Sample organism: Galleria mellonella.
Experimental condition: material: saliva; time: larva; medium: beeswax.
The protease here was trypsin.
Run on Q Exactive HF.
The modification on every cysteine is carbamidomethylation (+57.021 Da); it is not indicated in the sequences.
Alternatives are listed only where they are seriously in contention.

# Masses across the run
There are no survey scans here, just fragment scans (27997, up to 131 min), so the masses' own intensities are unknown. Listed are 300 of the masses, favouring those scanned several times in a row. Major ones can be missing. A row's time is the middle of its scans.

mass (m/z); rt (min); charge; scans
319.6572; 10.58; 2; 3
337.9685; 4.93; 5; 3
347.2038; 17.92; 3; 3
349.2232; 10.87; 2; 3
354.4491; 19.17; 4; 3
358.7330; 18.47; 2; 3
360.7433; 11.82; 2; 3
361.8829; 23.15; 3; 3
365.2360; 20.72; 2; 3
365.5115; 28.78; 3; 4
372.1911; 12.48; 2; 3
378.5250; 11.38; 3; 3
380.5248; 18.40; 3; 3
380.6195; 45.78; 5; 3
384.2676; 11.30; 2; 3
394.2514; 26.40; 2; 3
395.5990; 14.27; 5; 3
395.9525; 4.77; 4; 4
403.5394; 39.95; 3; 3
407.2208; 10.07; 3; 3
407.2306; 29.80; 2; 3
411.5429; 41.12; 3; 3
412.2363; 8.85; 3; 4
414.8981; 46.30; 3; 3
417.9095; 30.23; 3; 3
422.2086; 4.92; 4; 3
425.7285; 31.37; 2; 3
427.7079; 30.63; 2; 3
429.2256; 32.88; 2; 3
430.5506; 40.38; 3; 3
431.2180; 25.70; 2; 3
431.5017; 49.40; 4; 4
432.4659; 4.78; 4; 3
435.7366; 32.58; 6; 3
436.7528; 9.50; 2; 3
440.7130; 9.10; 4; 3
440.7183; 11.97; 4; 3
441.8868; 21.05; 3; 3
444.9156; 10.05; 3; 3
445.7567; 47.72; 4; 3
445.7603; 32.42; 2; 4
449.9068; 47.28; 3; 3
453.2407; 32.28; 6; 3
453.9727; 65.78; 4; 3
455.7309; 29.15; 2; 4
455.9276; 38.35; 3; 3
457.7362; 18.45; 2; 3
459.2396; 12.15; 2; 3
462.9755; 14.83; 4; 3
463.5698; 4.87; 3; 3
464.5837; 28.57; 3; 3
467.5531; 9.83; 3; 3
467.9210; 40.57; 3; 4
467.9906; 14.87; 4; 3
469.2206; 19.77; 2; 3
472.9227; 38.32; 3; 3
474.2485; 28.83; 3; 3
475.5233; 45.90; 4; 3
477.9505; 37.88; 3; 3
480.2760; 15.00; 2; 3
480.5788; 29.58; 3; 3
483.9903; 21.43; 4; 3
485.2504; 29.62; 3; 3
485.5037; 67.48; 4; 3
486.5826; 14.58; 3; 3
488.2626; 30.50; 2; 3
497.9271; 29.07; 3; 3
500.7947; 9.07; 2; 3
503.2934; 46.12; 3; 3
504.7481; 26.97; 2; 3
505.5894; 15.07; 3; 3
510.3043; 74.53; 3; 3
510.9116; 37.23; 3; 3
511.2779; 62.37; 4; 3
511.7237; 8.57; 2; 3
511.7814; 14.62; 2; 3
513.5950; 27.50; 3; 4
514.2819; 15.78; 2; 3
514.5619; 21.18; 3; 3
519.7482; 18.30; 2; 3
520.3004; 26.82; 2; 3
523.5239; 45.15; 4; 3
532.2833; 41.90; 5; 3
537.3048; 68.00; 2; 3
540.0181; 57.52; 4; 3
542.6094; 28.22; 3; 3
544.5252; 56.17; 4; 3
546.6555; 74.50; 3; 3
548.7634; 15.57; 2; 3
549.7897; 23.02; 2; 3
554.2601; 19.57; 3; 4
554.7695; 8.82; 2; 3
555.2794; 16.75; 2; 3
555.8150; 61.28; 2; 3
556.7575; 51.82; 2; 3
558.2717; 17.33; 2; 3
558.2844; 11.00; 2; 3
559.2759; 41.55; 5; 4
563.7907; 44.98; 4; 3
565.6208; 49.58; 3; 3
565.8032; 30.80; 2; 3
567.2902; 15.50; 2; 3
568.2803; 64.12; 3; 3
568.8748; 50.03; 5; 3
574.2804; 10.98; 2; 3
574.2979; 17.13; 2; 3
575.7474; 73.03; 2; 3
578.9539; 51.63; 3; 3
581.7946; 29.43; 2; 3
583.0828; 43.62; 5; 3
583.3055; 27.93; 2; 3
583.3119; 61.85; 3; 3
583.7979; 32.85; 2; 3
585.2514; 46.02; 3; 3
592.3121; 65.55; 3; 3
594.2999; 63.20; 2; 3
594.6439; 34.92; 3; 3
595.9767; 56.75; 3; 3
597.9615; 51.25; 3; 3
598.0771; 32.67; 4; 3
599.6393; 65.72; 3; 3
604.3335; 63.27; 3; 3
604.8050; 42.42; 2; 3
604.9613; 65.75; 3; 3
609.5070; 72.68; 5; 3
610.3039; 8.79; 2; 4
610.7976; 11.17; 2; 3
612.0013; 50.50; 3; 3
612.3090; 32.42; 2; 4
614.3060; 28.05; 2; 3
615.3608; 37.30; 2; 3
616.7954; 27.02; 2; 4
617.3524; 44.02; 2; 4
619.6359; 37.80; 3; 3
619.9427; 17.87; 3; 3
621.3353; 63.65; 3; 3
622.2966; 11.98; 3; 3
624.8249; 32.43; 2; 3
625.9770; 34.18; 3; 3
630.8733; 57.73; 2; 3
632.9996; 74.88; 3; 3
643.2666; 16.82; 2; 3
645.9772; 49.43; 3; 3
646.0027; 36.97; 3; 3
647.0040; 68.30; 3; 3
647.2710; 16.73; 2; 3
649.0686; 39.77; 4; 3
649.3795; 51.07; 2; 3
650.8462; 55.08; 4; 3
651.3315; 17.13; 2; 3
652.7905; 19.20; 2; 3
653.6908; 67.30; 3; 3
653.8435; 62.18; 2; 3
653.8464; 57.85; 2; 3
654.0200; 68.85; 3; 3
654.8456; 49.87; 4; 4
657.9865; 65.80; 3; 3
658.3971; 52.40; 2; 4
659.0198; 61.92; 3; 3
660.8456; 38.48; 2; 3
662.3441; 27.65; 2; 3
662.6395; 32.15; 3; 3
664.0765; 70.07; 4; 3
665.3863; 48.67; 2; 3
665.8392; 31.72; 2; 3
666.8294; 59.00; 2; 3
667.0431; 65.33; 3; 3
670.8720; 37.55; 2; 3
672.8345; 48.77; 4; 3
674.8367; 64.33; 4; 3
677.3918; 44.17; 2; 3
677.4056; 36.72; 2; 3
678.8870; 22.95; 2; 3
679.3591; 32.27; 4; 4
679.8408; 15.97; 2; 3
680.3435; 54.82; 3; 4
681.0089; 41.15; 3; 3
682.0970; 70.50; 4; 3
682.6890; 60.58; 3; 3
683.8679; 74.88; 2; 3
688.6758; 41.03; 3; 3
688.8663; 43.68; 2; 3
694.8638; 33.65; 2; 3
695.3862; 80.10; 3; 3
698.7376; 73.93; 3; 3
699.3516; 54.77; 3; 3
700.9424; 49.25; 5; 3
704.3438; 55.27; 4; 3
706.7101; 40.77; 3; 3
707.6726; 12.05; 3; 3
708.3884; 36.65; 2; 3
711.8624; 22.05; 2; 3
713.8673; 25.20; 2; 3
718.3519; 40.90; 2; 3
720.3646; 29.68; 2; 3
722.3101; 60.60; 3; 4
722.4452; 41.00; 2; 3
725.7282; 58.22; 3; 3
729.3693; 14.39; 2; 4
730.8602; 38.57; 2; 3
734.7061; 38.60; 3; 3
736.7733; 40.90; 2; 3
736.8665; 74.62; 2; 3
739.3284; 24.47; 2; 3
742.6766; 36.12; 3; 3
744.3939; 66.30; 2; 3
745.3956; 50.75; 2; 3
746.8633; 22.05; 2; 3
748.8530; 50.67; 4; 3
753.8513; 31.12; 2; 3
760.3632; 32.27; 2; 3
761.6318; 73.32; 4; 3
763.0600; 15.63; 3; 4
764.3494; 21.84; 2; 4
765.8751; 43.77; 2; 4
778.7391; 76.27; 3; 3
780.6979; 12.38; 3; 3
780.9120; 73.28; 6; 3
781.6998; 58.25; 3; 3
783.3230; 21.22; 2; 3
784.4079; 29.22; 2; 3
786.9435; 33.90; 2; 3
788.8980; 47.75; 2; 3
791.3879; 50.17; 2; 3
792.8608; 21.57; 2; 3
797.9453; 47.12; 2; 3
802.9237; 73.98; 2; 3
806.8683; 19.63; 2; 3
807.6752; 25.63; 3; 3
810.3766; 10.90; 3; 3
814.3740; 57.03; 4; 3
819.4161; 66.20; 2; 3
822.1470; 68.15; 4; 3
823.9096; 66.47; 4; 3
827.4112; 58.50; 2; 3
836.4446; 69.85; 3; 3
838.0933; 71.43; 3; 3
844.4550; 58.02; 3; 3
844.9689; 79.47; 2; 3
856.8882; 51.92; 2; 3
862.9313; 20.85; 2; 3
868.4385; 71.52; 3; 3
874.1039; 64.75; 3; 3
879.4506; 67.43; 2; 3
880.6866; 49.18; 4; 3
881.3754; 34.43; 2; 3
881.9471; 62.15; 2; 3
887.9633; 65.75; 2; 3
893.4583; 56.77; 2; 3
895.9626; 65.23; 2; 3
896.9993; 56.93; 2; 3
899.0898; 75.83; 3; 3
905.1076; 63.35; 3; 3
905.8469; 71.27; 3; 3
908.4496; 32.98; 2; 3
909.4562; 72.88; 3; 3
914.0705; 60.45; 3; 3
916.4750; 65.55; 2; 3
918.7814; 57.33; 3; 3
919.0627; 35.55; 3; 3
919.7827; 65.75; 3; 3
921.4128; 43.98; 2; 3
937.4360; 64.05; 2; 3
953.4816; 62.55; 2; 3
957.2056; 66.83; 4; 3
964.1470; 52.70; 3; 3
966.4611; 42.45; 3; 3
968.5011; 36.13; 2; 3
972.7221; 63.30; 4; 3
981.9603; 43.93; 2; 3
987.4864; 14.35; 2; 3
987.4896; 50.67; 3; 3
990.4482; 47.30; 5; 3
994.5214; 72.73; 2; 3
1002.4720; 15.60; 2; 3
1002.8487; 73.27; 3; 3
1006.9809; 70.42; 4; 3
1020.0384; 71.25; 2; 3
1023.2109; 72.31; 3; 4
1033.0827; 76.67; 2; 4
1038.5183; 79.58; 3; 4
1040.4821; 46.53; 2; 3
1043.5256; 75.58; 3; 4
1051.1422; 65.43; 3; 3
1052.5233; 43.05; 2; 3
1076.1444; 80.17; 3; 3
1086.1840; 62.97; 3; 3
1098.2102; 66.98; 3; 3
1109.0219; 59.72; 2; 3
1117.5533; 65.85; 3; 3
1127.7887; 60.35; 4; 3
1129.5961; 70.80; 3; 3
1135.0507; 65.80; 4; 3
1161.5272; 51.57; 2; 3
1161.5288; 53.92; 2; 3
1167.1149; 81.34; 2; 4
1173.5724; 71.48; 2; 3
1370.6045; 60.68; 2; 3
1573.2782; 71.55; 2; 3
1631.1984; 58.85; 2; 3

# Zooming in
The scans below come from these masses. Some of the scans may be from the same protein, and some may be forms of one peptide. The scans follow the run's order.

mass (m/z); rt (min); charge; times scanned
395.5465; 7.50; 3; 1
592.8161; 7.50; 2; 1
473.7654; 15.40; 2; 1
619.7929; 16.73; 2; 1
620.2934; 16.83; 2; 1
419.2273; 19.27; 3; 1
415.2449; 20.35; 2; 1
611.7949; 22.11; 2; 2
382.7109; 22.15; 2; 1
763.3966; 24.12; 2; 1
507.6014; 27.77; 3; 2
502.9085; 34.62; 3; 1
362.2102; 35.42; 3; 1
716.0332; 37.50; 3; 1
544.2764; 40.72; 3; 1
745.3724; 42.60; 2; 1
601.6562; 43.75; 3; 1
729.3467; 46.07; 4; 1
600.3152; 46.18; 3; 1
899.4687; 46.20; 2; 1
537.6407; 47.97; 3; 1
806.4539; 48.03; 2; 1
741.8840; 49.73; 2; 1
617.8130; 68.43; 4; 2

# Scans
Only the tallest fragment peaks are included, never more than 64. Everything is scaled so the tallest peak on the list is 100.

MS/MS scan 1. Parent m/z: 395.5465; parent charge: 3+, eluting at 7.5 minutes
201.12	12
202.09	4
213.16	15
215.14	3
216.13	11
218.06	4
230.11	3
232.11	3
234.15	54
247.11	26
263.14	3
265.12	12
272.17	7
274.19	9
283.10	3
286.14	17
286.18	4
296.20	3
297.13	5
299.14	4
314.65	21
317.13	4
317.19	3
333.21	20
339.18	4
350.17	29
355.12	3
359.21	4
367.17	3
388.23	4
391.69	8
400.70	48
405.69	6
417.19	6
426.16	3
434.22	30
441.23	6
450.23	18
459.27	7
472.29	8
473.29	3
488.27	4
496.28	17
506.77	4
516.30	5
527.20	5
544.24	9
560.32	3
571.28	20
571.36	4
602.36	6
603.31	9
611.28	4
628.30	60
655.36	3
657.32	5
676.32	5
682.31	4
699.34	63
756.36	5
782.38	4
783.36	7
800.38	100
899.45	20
Rank 1: TAIVTAGHCVR, 99%
Source protein: Serine protease gd-like (LOC113515498, A0A6J1WLM8)
Peak annotations: y7 at 800.38; y6 at 699.34; y5 at 628.30; y7 2+ at 400.70; y3 at 434.22; y6 2+ at 350.17; y5 2+ at 314.65; y8 at 899.45; y4 at 571.28; y8 2+ at 450.23; y4 2+ at 286.14; int IV at 213.16; int VT at 201.12; y2 at 274.19; y7-H2O 2+ at 391.69; y7-NH3 at 783.36; y8-H2O 2+ at 441.23; y3-NH3 at 417.19; b3 at 286.18; y6-NH3 at 682.31; y9 2+ at 506.77; y7-H2O at 782.38; y5-NH3 at 611.28; int AGHC at 426.16; int TAG at 230.11; int GHC at 355.12; int TAGH at 367.17

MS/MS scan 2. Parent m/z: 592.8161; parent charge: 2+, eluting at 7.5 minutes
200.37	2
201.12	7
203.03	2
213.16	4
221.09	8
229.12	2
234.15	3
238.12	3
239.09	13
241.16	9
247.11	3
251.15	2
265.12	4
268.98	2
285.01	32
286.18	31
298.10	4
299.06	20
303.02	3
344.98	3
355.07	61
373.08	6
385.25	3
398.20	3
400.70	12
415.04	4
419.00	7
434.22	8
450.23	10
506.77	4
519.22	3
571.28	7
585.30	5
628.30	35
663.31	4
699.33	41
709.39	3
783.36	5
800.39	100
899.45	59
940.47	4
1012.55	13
The same neutral mass as scan 1, in a different charge state and at about the same time. Shared peaks include scan 1's y4, y5, y6, y7, y7 2+, y8, y8 2+ and y9 2+.
Rank 1: TAIVTAGHCVR, 99%
Source protein: Serine protease gd-like (LOC113515498, A0A6J1WLM8)
Peak annotations: y7 at 800.39; y8 at 899.45; y6 at 699.33; y5 at 628.30; b3 at 286.18; y9 at 1012.55; y7 2+ at 400.70; y8 2+ at 450.23; y3 at 434.22; y4 at 571.28; int VT at 201.12; y7-NH3 at 783.36; int HC at 298.10; y9 2+ at 506.77; int IV at 213.16; b4 at 385.25

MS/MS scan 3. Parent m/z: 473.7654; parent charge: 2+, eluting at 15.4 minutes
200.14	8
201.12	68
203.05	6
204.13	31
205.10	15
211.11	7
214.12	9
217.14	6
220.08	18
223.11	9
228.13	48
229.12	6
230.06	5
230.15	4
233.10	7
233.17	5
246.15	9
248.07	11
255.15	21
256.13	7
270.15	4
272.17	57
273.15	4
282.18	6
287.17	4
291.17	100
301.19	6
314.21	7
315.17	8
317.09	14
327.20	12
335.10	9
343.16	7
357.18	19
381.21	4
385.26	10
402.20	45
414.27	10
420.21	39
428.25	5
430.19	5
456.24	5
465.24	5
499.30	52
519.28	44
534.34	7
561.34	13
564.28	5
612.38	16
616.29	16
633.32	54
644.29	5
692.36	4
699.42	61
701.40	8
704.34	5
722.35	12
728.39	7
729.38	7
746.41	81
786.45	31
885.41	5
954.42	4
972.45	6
Rank 1: VTINDGTVK, 40%
Source protein: Uncharacterized protein LOC113522760 (LOC113522760, A0A6J1X8Z8), if the peptide is right
Peak annotations: y7 at 746.41; b2 at 201.12; y6 at 633.32; y5 at 519.28; y6-NH3 at 616.29; int IND at 343.16; y7-NH3 at 729.38; b3 at 314.21; y7-H2O at 728.39; b4 at 428.25

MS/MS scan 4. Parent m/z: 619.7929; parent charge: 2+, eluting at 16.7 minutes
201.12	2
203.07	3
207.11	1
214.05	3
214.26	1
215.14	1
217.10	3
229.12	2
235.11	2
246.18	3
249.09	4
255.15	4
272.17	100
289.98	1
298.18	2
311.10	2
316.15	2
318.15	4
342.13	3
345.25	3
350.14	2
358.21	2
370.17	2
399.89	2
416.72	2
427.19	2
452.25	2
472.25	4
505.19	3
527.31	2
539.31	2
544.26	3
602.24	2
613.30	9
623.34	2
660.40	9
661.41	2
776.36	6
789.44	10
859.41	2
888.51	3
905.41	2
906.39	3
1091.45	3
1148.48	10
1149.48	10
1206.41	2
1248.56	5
Rank 1: ITTM(ox)YPEDPR, 90%
Source protein: Spondin-1 (LOC113523609, A0ABM3MZL2)
Peak annotations: y2 at 272.17; y5 at 613.30; y6 at 776.36; y2-NH3 at 255.15; int TM(ox) at 249.09; int YPED at 505.19; int PED at 342.13; b3-H2O at 298.18; y3-NH3 at 370.17; int M(ox)Y at 311.10; int TTM(ox) at 350.14; b2 at 215.14

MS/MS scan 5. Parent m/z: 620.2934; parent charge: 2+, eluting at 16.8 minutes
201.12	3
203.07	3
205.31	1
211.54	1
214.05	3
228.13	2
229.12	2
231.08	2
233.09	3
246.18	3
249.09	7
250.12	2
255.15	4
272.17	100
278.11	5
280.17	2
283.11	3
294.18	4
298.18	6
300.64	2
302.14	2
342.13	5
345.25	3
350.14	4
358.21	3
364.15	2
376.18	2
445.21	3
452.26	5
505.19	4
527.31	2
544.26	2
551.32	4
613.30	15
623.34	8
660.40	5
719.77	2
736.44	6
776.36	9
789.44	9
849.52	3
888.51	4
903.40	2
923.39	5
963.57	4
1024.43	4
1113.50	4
Rank 1: ITTM(ox)YPEDPR picked at isotope +1, 99%
Source protein: Spondin-1 (LOC113523609, A0ABM3MZL2)
Peak annotations: y2 at 272.17; y5 at 613.30; y6 at 776.36; int TM(ox) at 249.09; b3-H2O at 298.18; int PED at 342.13; y7 at 923.39; y2-NH3 at 255.15; int YPED at 505.19; y8 at 1024.43; int TTM(ox) at 350.14; b4-H2O at 445.21; int TM(ox)-H2O at 231.08

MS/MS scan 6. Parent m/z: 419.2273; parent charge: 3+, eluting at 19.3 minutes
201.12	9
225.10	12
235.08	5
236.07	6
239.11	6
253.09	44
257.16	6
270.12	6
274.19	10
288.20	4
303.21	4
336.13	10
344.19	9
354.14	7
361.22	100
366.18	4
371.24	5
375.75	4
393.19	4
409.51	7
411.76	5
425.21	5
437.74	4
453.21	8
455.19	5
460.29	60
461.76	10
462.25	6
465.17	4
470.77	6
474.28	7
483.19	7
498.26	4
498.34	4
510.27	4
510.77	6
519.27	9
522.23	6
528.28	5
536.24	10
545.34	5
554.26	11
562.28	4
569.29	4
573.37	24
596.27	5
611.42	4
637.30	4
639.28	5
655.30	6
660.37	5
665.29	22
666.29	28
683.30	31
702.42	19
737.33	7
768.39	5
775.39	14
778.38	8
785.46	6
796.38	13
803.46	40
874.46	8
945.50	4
Rank 1: SLDHTELVSVR, 99%
Source protein: Serine protease gd-like (LOC113515498, A0A6J1WLM8)
Peak annotations: y3 at 361.22; y4 at 460.29; int DH at 253.09; y7 at 803.46; b6 at 683.30; y5 at 573.37; b6-H2O at 665.29; y6 at 702.42; b7 at 796.38; int DH-CO at 225.10; b5 at 554.26; y8-H2O 2+ at 461.76; y2 at 274.19; b5-H2O at 536.24; int DHT-H2O at 336.13; b2 at 201.12; y3-NH3 at 344.19; y9-H2O 2+ at 519.27; b4 at 453.21; b7-H2O at 778.38; int DHT at 354.14; int DHTE at 483.19; y2-NH3 at 257.16; y7-H2O at 785.46; y8-NH3 2+ at 462.25; y8 2+ at 470.77; a6 at 655.30; int HT at 239.11; y9 2+ at 528.28; a4 at 425.21; a7 at 768.39; int LDH at 366.18

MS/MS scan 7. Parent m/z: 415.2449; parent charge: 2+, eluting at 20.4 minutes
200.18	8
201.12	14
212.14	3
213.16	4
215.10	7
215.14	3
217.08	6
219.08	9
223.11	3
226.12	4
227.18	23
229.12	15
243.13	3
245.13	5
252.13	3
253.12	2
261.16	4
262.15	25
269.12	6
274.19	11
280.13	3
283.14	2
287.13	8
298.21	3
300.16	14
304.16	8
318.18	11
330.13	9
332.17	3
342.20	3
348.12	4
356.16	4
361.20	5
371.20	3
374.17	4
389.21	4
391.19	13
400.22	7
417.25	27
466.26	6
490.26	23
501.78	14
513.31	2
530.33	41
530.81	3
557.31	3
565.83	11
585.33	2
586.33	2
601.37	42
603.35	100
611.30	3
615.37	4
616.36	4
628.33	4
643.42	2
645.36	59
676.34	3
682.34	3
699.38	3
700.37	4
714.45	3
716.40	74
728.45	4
Rank 1: LADLIER, 90%
Peak annotations: y6 at 716.40; y5 at 645.36; y4 at 530.33; y3 at 417.25; b3 at 300.16; y2 at 304.16; y2-NH3 at 287.13; y3-NH3 at 400.22; y5-NH3 at 628.33; int DLI at 342.20; y4-NH3 at 513.31

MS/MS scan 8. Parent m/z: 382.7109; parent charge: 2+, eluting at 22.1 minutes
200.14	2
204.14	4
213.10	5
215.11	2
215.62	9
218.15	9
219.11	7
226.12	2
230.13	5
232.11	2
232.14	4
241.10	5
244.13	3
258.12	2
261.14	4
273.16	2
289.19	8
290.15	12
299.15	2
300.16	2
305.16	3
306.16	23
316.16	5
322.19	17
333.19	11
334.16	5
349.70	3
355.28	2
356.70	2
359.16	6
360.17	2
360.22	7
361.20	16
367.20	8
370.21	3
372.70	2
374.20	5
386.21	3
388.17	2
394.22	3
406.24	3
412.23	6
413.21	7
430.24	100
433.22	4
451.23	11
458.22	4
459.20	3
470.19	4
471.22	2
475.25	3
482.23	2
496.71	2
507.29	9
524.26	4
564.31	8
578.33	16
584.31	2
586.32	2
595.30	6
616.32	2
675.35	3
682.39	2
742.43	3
Rank 1: WAFAAAK, 99%
Source protein: Spondin-1 (LOC113523609, A0ABM3MZL2)
Peak annotations: y6 at 578.33; y5 at 507.29; y2 at 218.15; y3 at 289.19; y4 at 360.22; parent-NH3 2+ at 374.20; a2 at 230.13; b4-H2O at 458.22; b2 at 258.12; y2-H2O at 200.14

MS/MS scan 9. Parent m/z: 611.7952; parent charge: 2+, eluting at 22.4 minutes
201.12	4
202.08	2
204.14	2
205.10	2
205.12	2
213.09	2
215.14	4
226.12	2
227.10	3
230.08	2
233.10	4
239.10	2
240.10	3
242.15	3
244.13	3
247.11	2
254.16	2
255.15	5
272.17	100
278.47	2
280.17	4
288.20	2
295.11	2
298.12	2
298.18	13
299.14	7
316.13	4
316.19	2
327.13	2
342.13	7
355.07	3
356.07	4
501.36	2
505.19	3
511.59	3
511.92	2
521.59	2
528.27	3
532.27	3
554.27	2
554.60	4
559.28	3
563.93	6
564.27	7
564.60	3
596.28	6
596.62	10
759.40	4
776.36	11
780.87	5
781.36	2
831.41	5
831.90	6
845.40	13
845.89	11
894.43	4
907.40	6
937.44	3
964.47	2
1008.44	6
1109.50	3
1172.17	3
Against scan 4, this peptide measures about 16.00 Da lighter. Shared peaks include that scan's b2, y2 and y6.
Rank 1: ITTMYPEDPR, 99%
Source protein: Spondin-1 (LOC113523609, A0ABM3MZL2)
Peak annotations: y2 at 272.17; b3-H2O at 298.18; y6 at 776.36; int PED at 342.13; y7 at 907.40; y8 at 1008.44; y2-NH3 at 255.15; int TM at 233.10; b2 at 215.14; y9 at 1109.50; int PE at 227.10; int YPED at 505.19; int TM-CO at 205.10; int DP at 213.09; y2-H2O at 254.16; b3 at 316.19; int MY at 295.11

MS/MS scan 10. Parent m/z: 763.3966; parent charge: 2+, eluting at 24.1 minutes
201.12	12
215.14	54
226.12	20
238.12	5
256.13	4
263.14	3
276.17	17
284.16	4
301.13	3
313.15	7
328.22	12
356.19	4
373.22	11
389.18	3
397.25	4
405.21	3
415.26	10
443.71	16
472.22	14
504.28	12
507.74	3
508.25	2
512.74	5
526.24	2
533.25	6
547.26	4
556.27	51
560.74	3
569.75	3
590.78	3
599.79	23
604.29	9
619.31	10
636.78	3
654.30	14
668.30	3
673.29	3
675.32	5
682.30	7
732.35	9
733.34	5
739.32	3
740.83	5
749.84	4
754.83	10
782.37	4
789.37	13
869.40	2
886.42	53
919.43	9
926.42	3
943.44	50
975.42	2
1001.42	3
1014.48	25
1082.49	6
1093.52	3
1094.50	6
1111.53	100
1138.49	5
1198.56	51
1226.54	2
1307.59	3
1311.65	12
Rank 1: TLISPAGPGGAACPTR, 99%
Source protein: Spondin-1 (LOC113523609, A0ABM3MZL2)
Peak annotations: y12 at 1111.53; b2 at 215.14; y9 at 886.42; y12 2+ at 556.27; y13 at 1198.56; y10 at 943.44; y11 at 1014.48; y13 2+ at 599.79; int PAG at 226.12; y2 at 276.17; y9 2+ at 443.71; y10 2+ at 472.22; y8 at 789.37; b3 at 328.22; int IS at 201.12; y14 at 1311.65; y3 at 373.22; b4 at 415.26; y7 at 732.35; y5 at 604.29; int SPAG at 313.15; y4 at 533.25; y12-NH3 at 1094.50; y6 at 675.32; int SPA-H2O at 238.12; int SPA at 256.13; b4-H2O at 397.25; y3-NH3 at 356.19; y12-H2O at 1093.52; y10-NH3 at 926.42; y13-H2O 2+ at 590.78; y11 2+ at 507.74; y9-NH3 at 869.40

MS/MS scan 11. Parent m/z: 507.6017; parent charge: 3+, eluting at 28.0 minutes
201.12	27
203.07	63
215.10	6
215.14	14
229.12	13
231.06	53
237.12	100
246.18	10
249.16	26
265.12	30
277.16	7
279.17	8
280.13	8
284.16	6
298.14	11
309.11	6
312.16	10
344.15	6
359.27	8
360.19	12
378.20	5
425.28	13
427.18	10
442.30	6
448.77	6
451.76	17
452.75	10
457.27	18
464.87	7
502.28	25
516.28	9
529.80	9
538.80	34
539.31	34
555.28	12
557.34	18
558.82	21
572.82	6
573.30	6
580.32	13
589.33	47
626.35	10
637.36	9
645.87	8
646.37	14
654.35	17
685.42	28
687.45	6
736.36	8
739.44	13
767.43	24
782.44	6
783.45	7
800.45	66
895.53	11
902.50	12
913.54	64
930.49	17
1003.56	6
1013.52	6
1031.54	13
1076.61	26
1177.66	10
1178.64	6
Rank 1: none found

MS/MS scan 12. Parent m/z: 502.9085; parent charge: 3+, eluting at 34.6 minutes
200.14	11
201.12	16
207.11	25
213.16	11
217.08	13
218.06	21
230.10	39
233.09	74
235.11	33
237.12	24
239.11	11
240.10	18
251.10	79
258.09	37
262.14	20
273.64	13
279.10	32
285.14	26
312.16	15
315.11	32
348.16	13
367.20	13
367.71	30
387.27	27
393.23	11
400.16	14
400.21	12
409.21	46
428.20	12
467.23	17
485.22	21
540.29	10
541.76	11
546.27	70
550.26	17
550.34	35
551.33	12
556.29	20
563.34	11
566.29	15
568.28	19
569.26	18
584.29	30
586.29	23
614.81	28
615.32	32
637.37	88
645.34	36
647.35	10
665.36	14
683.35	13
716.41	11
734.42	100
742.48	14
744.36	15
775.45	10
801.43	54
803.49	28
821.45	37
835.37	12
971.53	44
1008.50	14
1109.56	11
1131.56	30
Rank 1: YDPCGLGVVHFDK, 99%
Source protein: Serine protease gd-like (LOC113515498, A0A6J1WLM8)
Peak annotations: a2 at 251.10; y4 at 546.27; y7 at 801.43; y3 at 409.21; y9 at 971.53; y5 at 645.34; int PCG at 315.11; y11 2+ M+1 at 615.32; b2 at 279.10; y10 at 1131.56; int PCGLGV at 584.29; y11 2+ at 614.81; int PCGLG at 485.22; y2 at 262.14; y10 2+ at 566.29; y4 2+ at 273.64; a3 at 348.16; int PCGL at 428.20; int GVVH at 393.23

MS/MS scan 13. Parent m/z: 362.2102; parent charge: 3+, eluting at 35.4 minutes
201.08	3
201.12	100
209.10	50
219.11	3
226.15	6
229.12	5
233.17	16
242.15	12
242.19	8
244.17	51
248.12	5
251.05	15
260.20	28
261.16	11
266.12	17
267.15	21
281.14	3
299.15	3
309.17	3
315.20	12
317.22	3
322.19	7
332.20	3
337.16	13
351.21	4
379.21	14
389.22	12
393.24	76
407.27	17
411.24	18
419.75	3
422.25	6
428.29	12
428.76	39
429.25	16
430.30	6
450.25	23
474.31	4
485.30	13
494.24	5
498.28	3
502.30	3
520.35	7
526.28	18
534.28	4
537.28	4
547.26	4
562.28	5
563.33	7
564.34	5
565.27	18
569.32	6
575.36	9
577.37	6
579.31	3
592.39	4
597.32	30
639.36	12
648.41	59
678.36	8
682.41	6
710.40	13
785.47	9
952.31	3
Rank 1: DLAARLPSNK, 40%
Source protein: Myotubularin-related protein 5 (LOC113512189, A0ABM3MEC2), if the peptide is right
Peak annotations: a2 at 201.12; y7 2+ at 393.24; y8 2+ at 428.76; y9 2+ at 485.30; y2 at 261.16; y7 at 785.47; b2 at 229.12; y8-H2O 2+ at 419.75

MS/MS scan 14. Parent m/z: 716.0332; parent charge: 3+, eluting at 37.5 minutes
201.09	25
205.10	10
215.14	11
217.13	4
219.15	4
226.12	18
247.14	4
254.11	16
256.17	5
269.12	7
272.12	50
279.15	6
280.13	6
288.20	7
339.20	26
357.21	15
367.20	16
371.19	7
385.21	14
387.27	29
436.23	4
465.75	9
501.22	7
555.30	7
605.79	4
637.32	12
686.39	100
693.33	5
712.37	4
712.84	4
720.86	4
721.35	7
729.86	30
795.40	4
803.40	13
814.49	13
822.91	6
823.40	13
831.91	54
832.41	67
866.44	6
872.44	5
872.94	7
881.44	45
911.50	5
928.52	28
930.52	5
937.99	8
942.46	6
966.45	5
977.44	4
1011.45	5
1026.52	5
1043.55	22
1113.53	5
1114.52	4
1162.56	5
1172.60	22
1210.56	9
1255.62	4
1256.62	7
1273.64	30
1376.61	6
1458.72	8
Rank 1: EAAIVGFGQTEDNKPSDVLR, 99%
Source protein: Serine protease gd-like (LOC113515498, A0A6J1WLM8)
Peak annotations: y6 at 686.39; y15 2+ M+1 at 832.41; y15 2+ at 831.91; b3 at 272.12; y16 2+ at 881.44; y13 2+ at 729.86; y11 at 1273.64; y3 at 387.27; y8 at 928.52; b2 at 201.09; y10 at 1172.60; y9 at 1043.55; b3-H2O at 254.11; b4-H2O at 367.20; a4 at 357.21; b4 at 385.21; y15-NH3 2+ at 823.40; y14 2+ at 803.40; y11 2+ at 637.32; int GF at 205.10; y17 2+ at 937.99; y13 at 1458.72; y16-NH3 2+ at 872.94; y13-NH3 2+ at 721.35; y2 at 288.20; y11-NH3 at 1256.62; b16 2+ at 822.91; y9-NH3 at 1026.52; int AAI at 256.17; y16-H2O 2+ at 872.44; y8-NH3 at 911.50; y11-H2O at 1255.62; y13-H2O 2+ at 720.86

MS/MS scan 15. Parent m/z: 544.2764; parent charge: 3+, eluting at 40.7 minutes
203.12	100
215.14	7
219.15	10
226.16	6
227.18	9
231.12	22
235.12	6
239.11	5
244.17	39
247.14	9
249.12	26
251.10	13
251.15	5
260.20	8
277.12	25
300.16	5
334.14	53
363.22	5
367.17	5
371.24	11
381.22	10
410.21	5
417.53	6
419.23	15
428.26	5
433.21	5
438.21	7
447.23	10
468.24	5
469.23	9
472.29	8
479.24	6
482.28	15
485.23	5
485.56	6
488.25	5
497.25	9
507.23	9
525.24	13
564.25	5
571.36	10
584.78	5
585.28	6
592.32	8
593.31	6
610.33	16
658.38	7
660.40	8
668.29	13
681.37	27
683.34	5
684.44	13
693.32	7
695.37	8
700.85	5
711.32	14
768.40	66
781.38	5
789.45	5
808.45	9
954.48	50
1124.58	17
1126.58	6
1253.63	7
Rank 1: MVFEGLWSAQTHPK, 99%
Source protein: Spondin-1 (LOC113523609, A0ABM3MZL2)
Peak annotations: a2 at 203.12; y7 at 768.40; int FEG at 334.14; y8 at 954.48; y2 at 244.17; y6 at 681.37; int FE-CO at 249.12; int FE at 277.12; b2 at 231.12; y10 at 1124.58; y5 at 610.33; y4 at 482.28; int VF-CO at 219.15; int FEGL at 447.23; y3 at 381.22; b4 at 507.23; y8-NH3 2+ at 469.23; int VF at 247.14; y5-H2O at 592.32; int AQTH at 438.21; y11 at 1253.63; y5-NH3 at 593.31; a4 at 479.24; int HP at 235.12; y2-H2O at 226.16; int EGL at 300.16; int TH at 239.11; int VFEG at 433.21; y3-H2O at 363.22; y12 2+ at 700.85; b5 at 564.25; int QTH at 367.17

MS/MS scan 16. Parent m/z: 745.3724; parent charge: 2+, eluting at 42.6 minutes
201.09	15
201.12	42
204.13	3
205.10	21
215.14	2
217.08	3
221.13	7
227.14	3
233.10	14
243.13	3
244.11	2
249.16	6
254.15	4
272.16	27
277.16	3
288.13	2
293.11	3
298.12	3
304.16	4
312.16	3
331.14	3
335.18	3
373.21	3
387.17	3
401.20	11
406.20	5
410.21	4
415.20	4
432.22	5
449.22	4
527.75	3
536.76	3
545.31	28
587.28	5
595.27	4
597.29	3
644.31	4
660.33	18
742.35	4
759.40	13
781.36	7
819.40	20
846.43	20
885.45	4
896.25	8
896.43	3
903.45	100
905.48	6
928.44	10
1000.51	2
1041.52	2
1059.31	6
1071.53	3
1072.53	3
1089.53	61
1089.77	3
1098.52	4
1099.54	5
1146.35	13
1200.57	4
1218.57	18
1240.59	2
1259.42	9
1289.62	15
Rank 1: SLAEWGSVDLQER, 99%
Source protein: Spondin-1 (LOC113523609, A0ABM3MZL2)
Peak annotations: y8 at 903.45; y9 at 1089.53; b2 at 201.12; y4 at 545.31; b3 at 272.16; y7 at 846.43; y10 at 1218.57; y5 at 660.33; int AE at 201.09; y11 at 1289.62; y6 at 759.40; b4 at 401.20; y3 at 432.22; b5 at 587.28; y2 at 304.16; b6 at 644.31; y8-H2O at 885.45; y3-NH3 at 415.20; y10-H2O at 1200.57; b3-H2O at 254.15; int WGS at 331.14; y9-NH3 2+ at 536.76; y9-H2O M+1 at 1072.53; a4 at 373.21; y9-H2O at 1071.53; int AEW at 387.17; int WG at 244.11

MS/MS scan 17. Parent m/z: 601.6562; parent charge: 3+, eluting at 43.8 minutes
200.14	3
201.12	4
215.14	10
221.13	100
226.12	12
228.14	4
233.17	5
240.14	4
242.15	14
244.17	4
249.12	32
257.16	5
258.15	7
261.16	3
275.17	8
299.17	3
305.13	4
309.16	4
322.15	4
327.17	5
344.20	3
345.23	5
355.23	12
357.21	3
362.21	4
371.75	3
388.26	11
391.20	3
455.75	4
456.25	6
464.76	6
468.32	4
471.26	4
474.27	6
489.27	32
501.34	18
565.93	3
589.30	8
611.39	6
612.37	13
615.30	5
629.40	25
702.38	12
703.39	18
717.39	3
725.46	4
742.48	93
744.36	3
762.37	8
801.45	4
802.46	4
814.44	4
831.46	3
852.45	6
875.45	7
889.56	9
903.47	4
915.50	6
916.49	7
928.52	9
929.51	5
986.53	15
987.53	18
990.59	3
Rank 1: DKIEEFLPQTLPGSTK, 40%
Peak annotations: y5 at 489.27; y7 at 703.39; b2-H2O at 226.12; y9 at 928.52; b6 at 762.37; b7 at 875.45; y9-NH3 2+ at 456.25; y9 2+ at 464.76; b5 at 615.30; y8-NH3 at 814.44; y5-H2O at 471.26; y9-H2O 2+ at 455.75; y8 at 831.46; b3 at 357.21; b6-H2O at 744.36

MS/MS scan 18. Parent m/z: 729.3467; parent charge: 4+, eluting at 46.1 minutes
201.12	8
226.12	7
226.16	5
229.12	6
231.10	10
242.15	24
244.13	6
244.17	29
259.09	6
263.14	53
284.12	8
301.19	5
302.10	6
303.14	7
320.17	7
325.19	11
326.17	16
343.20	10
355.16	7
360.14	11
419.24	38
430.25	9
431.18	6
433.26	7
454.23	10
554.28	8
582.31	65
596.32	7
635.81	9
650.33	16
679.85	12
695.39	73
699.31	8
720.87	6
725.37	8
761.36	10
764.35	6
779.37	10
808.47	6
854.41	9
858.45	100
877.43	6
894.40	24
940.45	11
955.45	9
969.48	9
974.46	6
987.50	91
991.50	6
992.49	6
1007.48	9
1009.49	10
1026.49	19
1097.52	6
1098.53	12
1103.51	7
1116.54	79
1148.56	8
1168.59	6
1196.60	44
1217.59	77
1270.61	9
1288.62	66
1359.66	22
Rank 1: no peptide assigned

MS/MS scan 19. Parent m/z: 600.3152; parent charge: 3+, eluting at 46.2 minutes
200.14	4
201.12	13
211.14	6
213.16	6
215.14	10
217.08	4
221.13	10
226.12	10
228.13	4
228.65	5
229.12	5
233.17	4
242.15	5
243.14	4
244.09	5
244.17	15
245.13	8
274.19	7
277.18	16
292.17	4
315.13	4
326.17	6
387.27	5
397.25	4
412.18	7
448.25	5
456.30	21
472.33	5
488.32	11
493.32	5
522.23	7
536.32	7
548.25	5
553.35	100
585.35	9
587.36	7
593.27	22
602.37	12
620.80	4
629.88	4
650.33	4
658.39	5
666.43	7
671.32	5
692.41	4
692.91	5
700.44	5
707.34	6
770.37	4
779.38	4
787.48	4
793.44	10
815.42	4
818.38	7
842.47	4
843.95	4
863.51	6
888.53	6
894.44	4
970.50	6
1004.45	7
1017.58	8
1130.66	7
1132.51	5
Rank 1: APFYNPQADQIPPLAR picked at isotope +1, 90%
Source protein: Spondin-1 (LOC113523609, A0ABM3MZL2)
Peak annotations: y5 at 553.35; b5 at 593.27; y4 at 456.30; y5 2+ at 277.18; b7 at 818.38; y5-NH3 at 536.32; int PFYN at 522.23; int PQAD at 412.18; b9 at 1004.45; y6 at 666.43; y4 2+ at 228.65; b10 at 1132.51; int QAD at 315.13; y14 2+ at 815.42

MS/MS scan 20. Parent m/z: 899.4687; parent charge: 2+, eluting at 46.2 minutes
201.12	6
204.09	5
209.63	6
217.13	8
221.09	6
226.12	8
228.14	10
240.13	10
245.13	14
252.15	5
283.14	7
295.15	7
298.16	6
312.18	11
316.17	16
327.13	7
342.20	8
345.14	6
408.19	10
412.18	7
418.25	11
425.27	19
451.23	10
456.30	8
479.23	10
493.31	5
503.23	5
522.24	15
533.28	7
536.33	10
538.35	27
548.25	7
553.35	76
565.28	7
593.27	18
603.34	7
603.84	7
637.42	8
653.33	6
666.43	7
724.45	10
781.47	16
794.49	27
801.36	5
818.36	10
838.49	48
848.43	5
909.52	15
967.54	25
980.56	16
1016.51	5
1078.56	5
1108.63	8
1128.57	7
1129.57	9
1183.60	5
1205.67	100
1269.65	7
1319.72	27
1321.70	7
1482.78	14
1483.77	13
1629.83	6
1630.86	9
Rank 1: APFYNPQADQIPPLAR, 99%
Source protein: Spondin-1 (LOC113523609, A0ABM3MZL2)
Peak annotations: y11 at 1205.67; y5 at 553.35; y12 at 1319.72; y7 at 794.49; b5 at 593.27; b3 at 316.17; y9 at 980.56; int PFYN at 522.24; y8 at 909.52; int PF at 245.13; y13 at 1482.78; y5-NH3 at 536.33; int PFY at 408.19; b4 at 479.23; a4 at 451.23; int PQ at 226.12; int PF-CO at 217.13; y4 at 456.30; y11 2+ M+1 at 603.84; int PQAD at 412.18; y6 at 666.43; y11 2+ at 603.34; a5 at 565.28; b3-H2O at 298.16; y14 at 1629.83; int PQADQI at 653.33; b7-NH3 at 801.36

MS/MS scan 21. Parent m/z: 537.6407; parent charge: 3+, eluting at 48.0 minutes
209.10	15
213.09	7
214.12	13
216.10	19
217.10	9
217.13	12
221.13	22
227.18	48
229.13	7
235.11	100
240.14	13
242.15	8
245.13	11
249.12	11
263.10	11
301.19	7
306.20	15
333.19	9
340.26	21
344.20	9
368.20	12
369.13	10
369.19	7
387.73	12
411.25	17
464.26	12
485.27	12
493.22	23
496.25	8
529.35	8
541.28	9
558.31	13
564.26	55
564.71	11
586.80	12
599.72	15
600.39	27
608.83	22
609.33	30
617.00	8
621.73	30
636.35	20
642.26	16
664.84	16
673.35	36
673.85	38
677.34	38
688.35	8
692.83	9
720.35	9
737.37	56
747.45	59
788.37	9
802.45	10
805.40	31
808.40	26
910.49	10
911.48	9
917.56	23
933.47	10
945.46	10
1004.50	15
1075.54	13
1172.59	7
Rank 1: LLLVPAAQQLACSAR, 99%
Source protein: Spondin-1 (LOC113523609, A0ABM3MZL2)
Peak annotations: y5 at 564.26; b2 at 227.18; y6 at 677.34; y7 at 805.40; int PAAQQL at 609.33; y4 at 493.22; b3 at 340.26; y9 at 1004.50; int PAA at 240.14; y10 at 1075.54; y11 2+ at 586.80; int PAAQ at 368.20; y8 at 933.47; y7-NH3 at 788.37; y3 at 333.19; int PAAQQ at 496.25; y11 at 1172.59; y2-NH3 at 229.13

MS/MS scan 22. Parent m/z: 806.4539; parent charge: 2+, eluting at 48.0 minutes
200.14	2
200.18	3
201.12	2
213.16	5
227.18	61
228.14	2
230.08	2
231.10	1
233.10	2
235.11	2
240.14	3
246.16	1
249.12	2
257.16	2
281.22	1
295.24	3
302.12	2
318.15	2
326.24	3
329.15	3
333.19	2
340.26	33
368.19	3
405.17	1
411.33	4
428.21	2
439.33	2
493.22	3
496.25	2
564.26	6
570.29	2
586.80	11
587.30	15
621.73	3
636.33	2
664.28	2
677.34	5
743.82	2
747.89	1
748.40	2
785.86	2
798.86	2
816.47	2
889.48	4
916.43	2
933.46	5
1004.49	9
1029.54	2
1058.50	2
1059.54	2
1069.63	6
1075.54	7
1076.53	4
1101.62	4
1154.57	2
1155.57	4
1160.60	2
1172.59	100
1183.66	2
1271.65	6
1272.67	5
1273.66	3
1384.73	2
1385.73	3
Rank 1: LLLVPAAQQLACSAR picked at isotope +1, 90%
Source protein: Spondin-1 (LOC113523609, A0ABM3MZL2)
Peak annotations: y11 at 1172.59; b2 at 227.18; b3 at 340.26; y11 2+ M+1 at 587.30; y11 2+ at 586.80; y9 at 1004.49; y10 at 1075.54; y12 at 1271.65; y5 at 564.26; y6 at 677.34; int LV at 213.16; y8 at 933.46; a4 at 411.33; y11-NH3 at 1155.57; int LLV at 326.24; int PAA at 240.14; y13 M+1 at 1385.73; y4 at 493.22; int PAAQ at 368.19; int PAAQQ at 496.25; y13 at 1384.73; y12 2+ at 636.33; b4 at 439.33; y3 at 333.19; y8-NH3 at 916.43; y11-H2O at 1154.57; y10-NH3 at 1058.50; y2 at 246.16

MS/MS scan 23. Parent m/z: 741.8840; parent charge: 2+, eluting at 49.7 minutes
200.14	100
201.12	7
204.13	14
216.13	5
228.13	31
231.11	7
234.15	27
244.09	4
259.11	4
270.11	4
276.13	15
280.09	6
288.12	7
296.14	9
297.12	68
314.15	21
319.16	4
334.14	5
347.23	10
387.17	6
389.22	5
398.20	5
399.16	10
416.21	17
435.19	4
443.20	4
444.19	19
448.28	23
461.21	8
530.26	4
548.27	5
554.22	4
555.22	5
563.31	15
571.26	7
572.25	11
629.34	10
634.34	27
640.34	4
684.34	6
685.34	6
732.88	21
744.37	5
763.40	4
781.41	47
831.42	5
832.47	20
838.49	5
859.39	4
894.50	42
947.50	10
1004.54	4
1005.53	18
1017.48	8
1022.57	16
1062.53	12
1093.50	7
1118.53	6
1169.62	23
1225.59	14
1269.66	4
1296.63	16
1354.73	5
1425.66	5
Rank 1: QGQFQLFADTLSK, 99%
Source protein: Spondin-1 (LOC113523609, A0ABM3MZL2)
Peak annotations: b3-NH3 at 297.12; y7 at 781.41; y8 at 894.50; y6 at 634.34; y2 at 234.15; y4 at 448.28; y10 at 1169.62; b3 at 314.15; parent-H2O 2+ at 732.88; b4-NH3 at 444.19; y9-NH3 at 1005.53; y5 at 563.31; int QF at 276.13; b5-NH3 at 572.25; y3 at 347.23; b3-H2O at 296.14; b4 at 461.21; b9-H2O at 1017.48; b5-H2O at 571.26; int LS at 201.12; int ADT at 288.12; b6-NH3 at 685.34; b10-H2O at 1118.53; int FAD at 334.14; b7-H2O at 831.42; int FQL at 389.22; y2-H2O at 216.13; y7-H2O at 763.40; y11-H2O 2+ at 640.34; y9-H2O at 1004.54; int ADT-H2O at 270.11; int FADT at 435.19

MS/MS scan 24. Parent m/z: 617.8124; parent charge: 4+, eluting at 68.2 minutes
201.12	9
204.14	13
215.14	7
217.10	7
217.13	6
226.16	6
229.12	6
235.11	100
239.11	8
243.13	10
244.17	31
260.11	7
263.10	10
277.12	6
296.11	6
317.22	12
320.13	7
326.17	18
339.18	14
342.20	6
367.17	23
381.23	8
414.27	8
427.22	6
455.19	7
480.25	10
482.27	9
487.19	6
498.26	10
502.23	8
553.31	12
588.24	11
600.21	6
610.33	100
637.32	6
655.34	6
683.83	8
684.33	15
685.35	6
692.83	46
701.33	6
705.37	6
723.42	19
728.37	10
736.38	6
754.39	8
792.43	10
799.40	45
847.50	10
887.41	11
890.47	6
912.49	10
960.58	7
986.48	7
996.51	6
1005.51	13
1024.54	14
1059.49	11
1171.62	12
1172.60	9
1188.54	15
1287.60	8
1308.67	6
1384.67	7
Rank 1: DFPVETAWLTHFSDVIGATHPK, 99%
Source protein: Spondin-1 (LOC113523609, A0ABM3MZL2)
Peak annotations: y6 at 610.33; a2 at 235.11; y2 at 244.17; int GATH at 367.17; y7 at 723.42; int PVE at 326.17; y10 at 1024.54; y18 2+ at 1005.51; y11 at 1171.62; y5 at 553.31; b2 at 263.10; int PVETA at 498.26; y4 at 482.27; int VE-CO at 201.12; y3 at 381.23; int TH at 239.11; int LT at 215.14; y12 at 1308.67; int VE at 229.12; int PVET at 427.22; y18-H2O 2+ at 996.51; y2-H2O at 226.16; int HFSD at 487.19; y13 2+ at 705.37; y16 2+ at 890.47

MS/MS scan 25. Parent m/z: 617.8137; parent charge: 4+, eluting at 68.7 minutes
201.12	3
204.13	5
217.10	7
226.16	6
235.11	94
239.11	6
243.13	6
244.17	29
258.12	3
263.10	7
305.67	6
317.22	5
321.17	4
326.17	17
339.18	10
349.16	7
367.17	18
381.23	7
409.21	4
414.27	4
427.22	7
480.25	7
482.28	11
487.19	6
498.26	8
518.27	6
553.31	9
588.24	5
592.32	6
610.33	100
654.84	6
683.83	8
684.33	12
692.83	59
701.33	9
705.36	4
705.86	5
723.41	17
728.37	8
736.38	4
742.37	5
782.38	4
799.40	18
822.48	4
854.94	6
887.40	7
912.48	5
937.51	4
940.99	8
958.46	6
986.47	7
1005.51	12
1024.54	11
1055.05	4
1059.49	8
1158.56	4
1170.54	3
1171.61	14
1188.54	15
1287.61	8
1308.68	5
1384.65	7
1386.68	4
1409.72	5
Same precursor as scan 24. The peaks in common include that scan's y5, y6, y7, y10, y11, y12, y13 2+ and y18 2+.
Rank 1: DFPVETAWLTHFSDVIGATHPK, 99%
Source protein: Spondin-1 (LOC113523609, A0ABM3MZL2)
Peak annotations: y6 at 610.33; a2 at 235.11; y2 at 244.17; int GATH at 367.17; int PVE at 326.17; y7 at 723.41; y11 at 1171.61; y18 2+ at 1005.51; int PVETAW at 684.33; y10 at 1024.54; y4 at 482.28; y5 at 553.31; y17 2+ at 940.99; int PVETA at 498.26; b2 at 263.10; int PVET at 427.22; y3 at 381.23; y12 2+ at 654.84; y6 2+ at 305.67; b17 2+ at 958.46; int HFSD at 487.19; int TH at 239.11; y6-H2O at 592.32; y15 2+ at 854.94; y2-H2O at 226.16; y13 at 1409.72; y13 2+ M+1 at 705.86; b20 3+ at 742.37; y12 at 1308.68; y9 at 937.51; y8 at 822.48; y19 2+ at 1055.05; y13 2+ at 705.36; int AW at 258.12

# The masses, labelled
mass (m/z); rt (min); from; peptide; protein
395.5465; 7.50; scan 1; TAIVTAGHCVR; Serine protease gd-like (A0A6J1WLM8)
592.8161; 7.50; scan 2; TAIVTAGHCVR; Serine protease gd-like (A0A6J1WLM8)
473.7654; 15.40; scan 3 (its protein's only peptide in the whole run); VTINDGTVK (only a guess); Uncharacterized protein LOC113522760 (A0A6J1X8Z8), if the peptide is right (rests on one peptide)
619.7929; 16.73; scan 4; ITTM(ox)YPEDPR; Spondin-1 (A0ABM3MZL2)
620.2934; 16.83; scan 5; ITTM(ox)YPEDPR picked at isotope +1; Spondin-1 (A0ABM3MZL2)
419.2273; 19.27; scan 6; SLDHTELVSVR; Serine protease gd-like (A0A6J1WLM8)
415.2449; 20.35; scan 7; LADLIER; -
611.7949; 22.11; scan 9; ITTMYPEDPR; Spondin-1 (A0ABM3MZL2)
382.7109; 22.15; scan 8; WAFAAAK; Spondin-1 (A0ABM3MZL2)
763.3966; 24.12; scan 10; TLISPAGPGGAACPTR; Spondin-1 (A0ABM3MZL2)
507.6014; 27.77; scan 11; unknown; -
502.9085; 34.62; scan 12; YDPCGLGVVHFDK; Serine protease gd-like (A0A6J1WLM8)
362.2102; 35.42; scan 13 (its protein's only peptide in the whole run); DLAARLPSNK (only a guess); Myotubularin-related protein 5 (A0ABM3MEC2), if the peptide is right (rests on one peptide)
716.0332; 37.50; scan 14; EAAIVGFGQTEDNKPSDVLR; Serine protease gd-like (A0A6J1WLM8)
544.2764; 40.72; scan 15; MVFEGLWSAQTHPK; Spondin-1 (A0ABM3MZL2)
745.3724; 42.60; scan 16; SLAEWGSVDLQER; Spondin-1 (A0ABM3MZL2)
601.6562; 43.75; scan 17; DKIEEFLPQTLPGSTK (only a guess); -
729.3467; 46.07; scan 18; unknown; -
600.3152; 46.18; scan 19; APFYNPQADQIPPLAR picked at isotope +1; Spondin-1 (A0ABM3MZL2)
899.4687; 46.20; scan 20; APFYNPQADQIPPLAR; Spondin-1 (A0ABM3MZL2)
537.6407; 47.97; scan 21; LLLVPAAQQLACSAR; Spondin-1 (A0ABM3MZL2)
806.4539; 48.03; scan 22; LLLVPAAQQLACSAR picked at isotope +1; Spondin-1 (A0ABM3MZL2)
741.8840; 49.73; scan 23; QGQFQLFADTLSK; Spondin-1 (A0ABM3MZL2)
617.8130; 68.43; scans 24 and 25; DFPVETAWLTHFSDVIGATHPK; Spondin-1 (A0ABM3MZL2)

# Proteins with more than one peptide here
- Scans 1, 2, 6, 12 and 14: 4 peptides of Serine protease gd-like (LOC113515498, A0A6J1WLM8). These scans cover residues 33-45, 171-181, 217-227 and 311-330 of its 445 residues.
- Scans 4, 5, 8, 9, 10, 15, 16, 19, 20, 21, 22, 23, 24 and 25: 9 peptides of Spondin-1 (LOC113523609, A0ABM3MZL2). These scans cover residues 89-101, 180-215, 232-244, 349-374, 578-592, 634-640 and 748-763 of its 774 residues.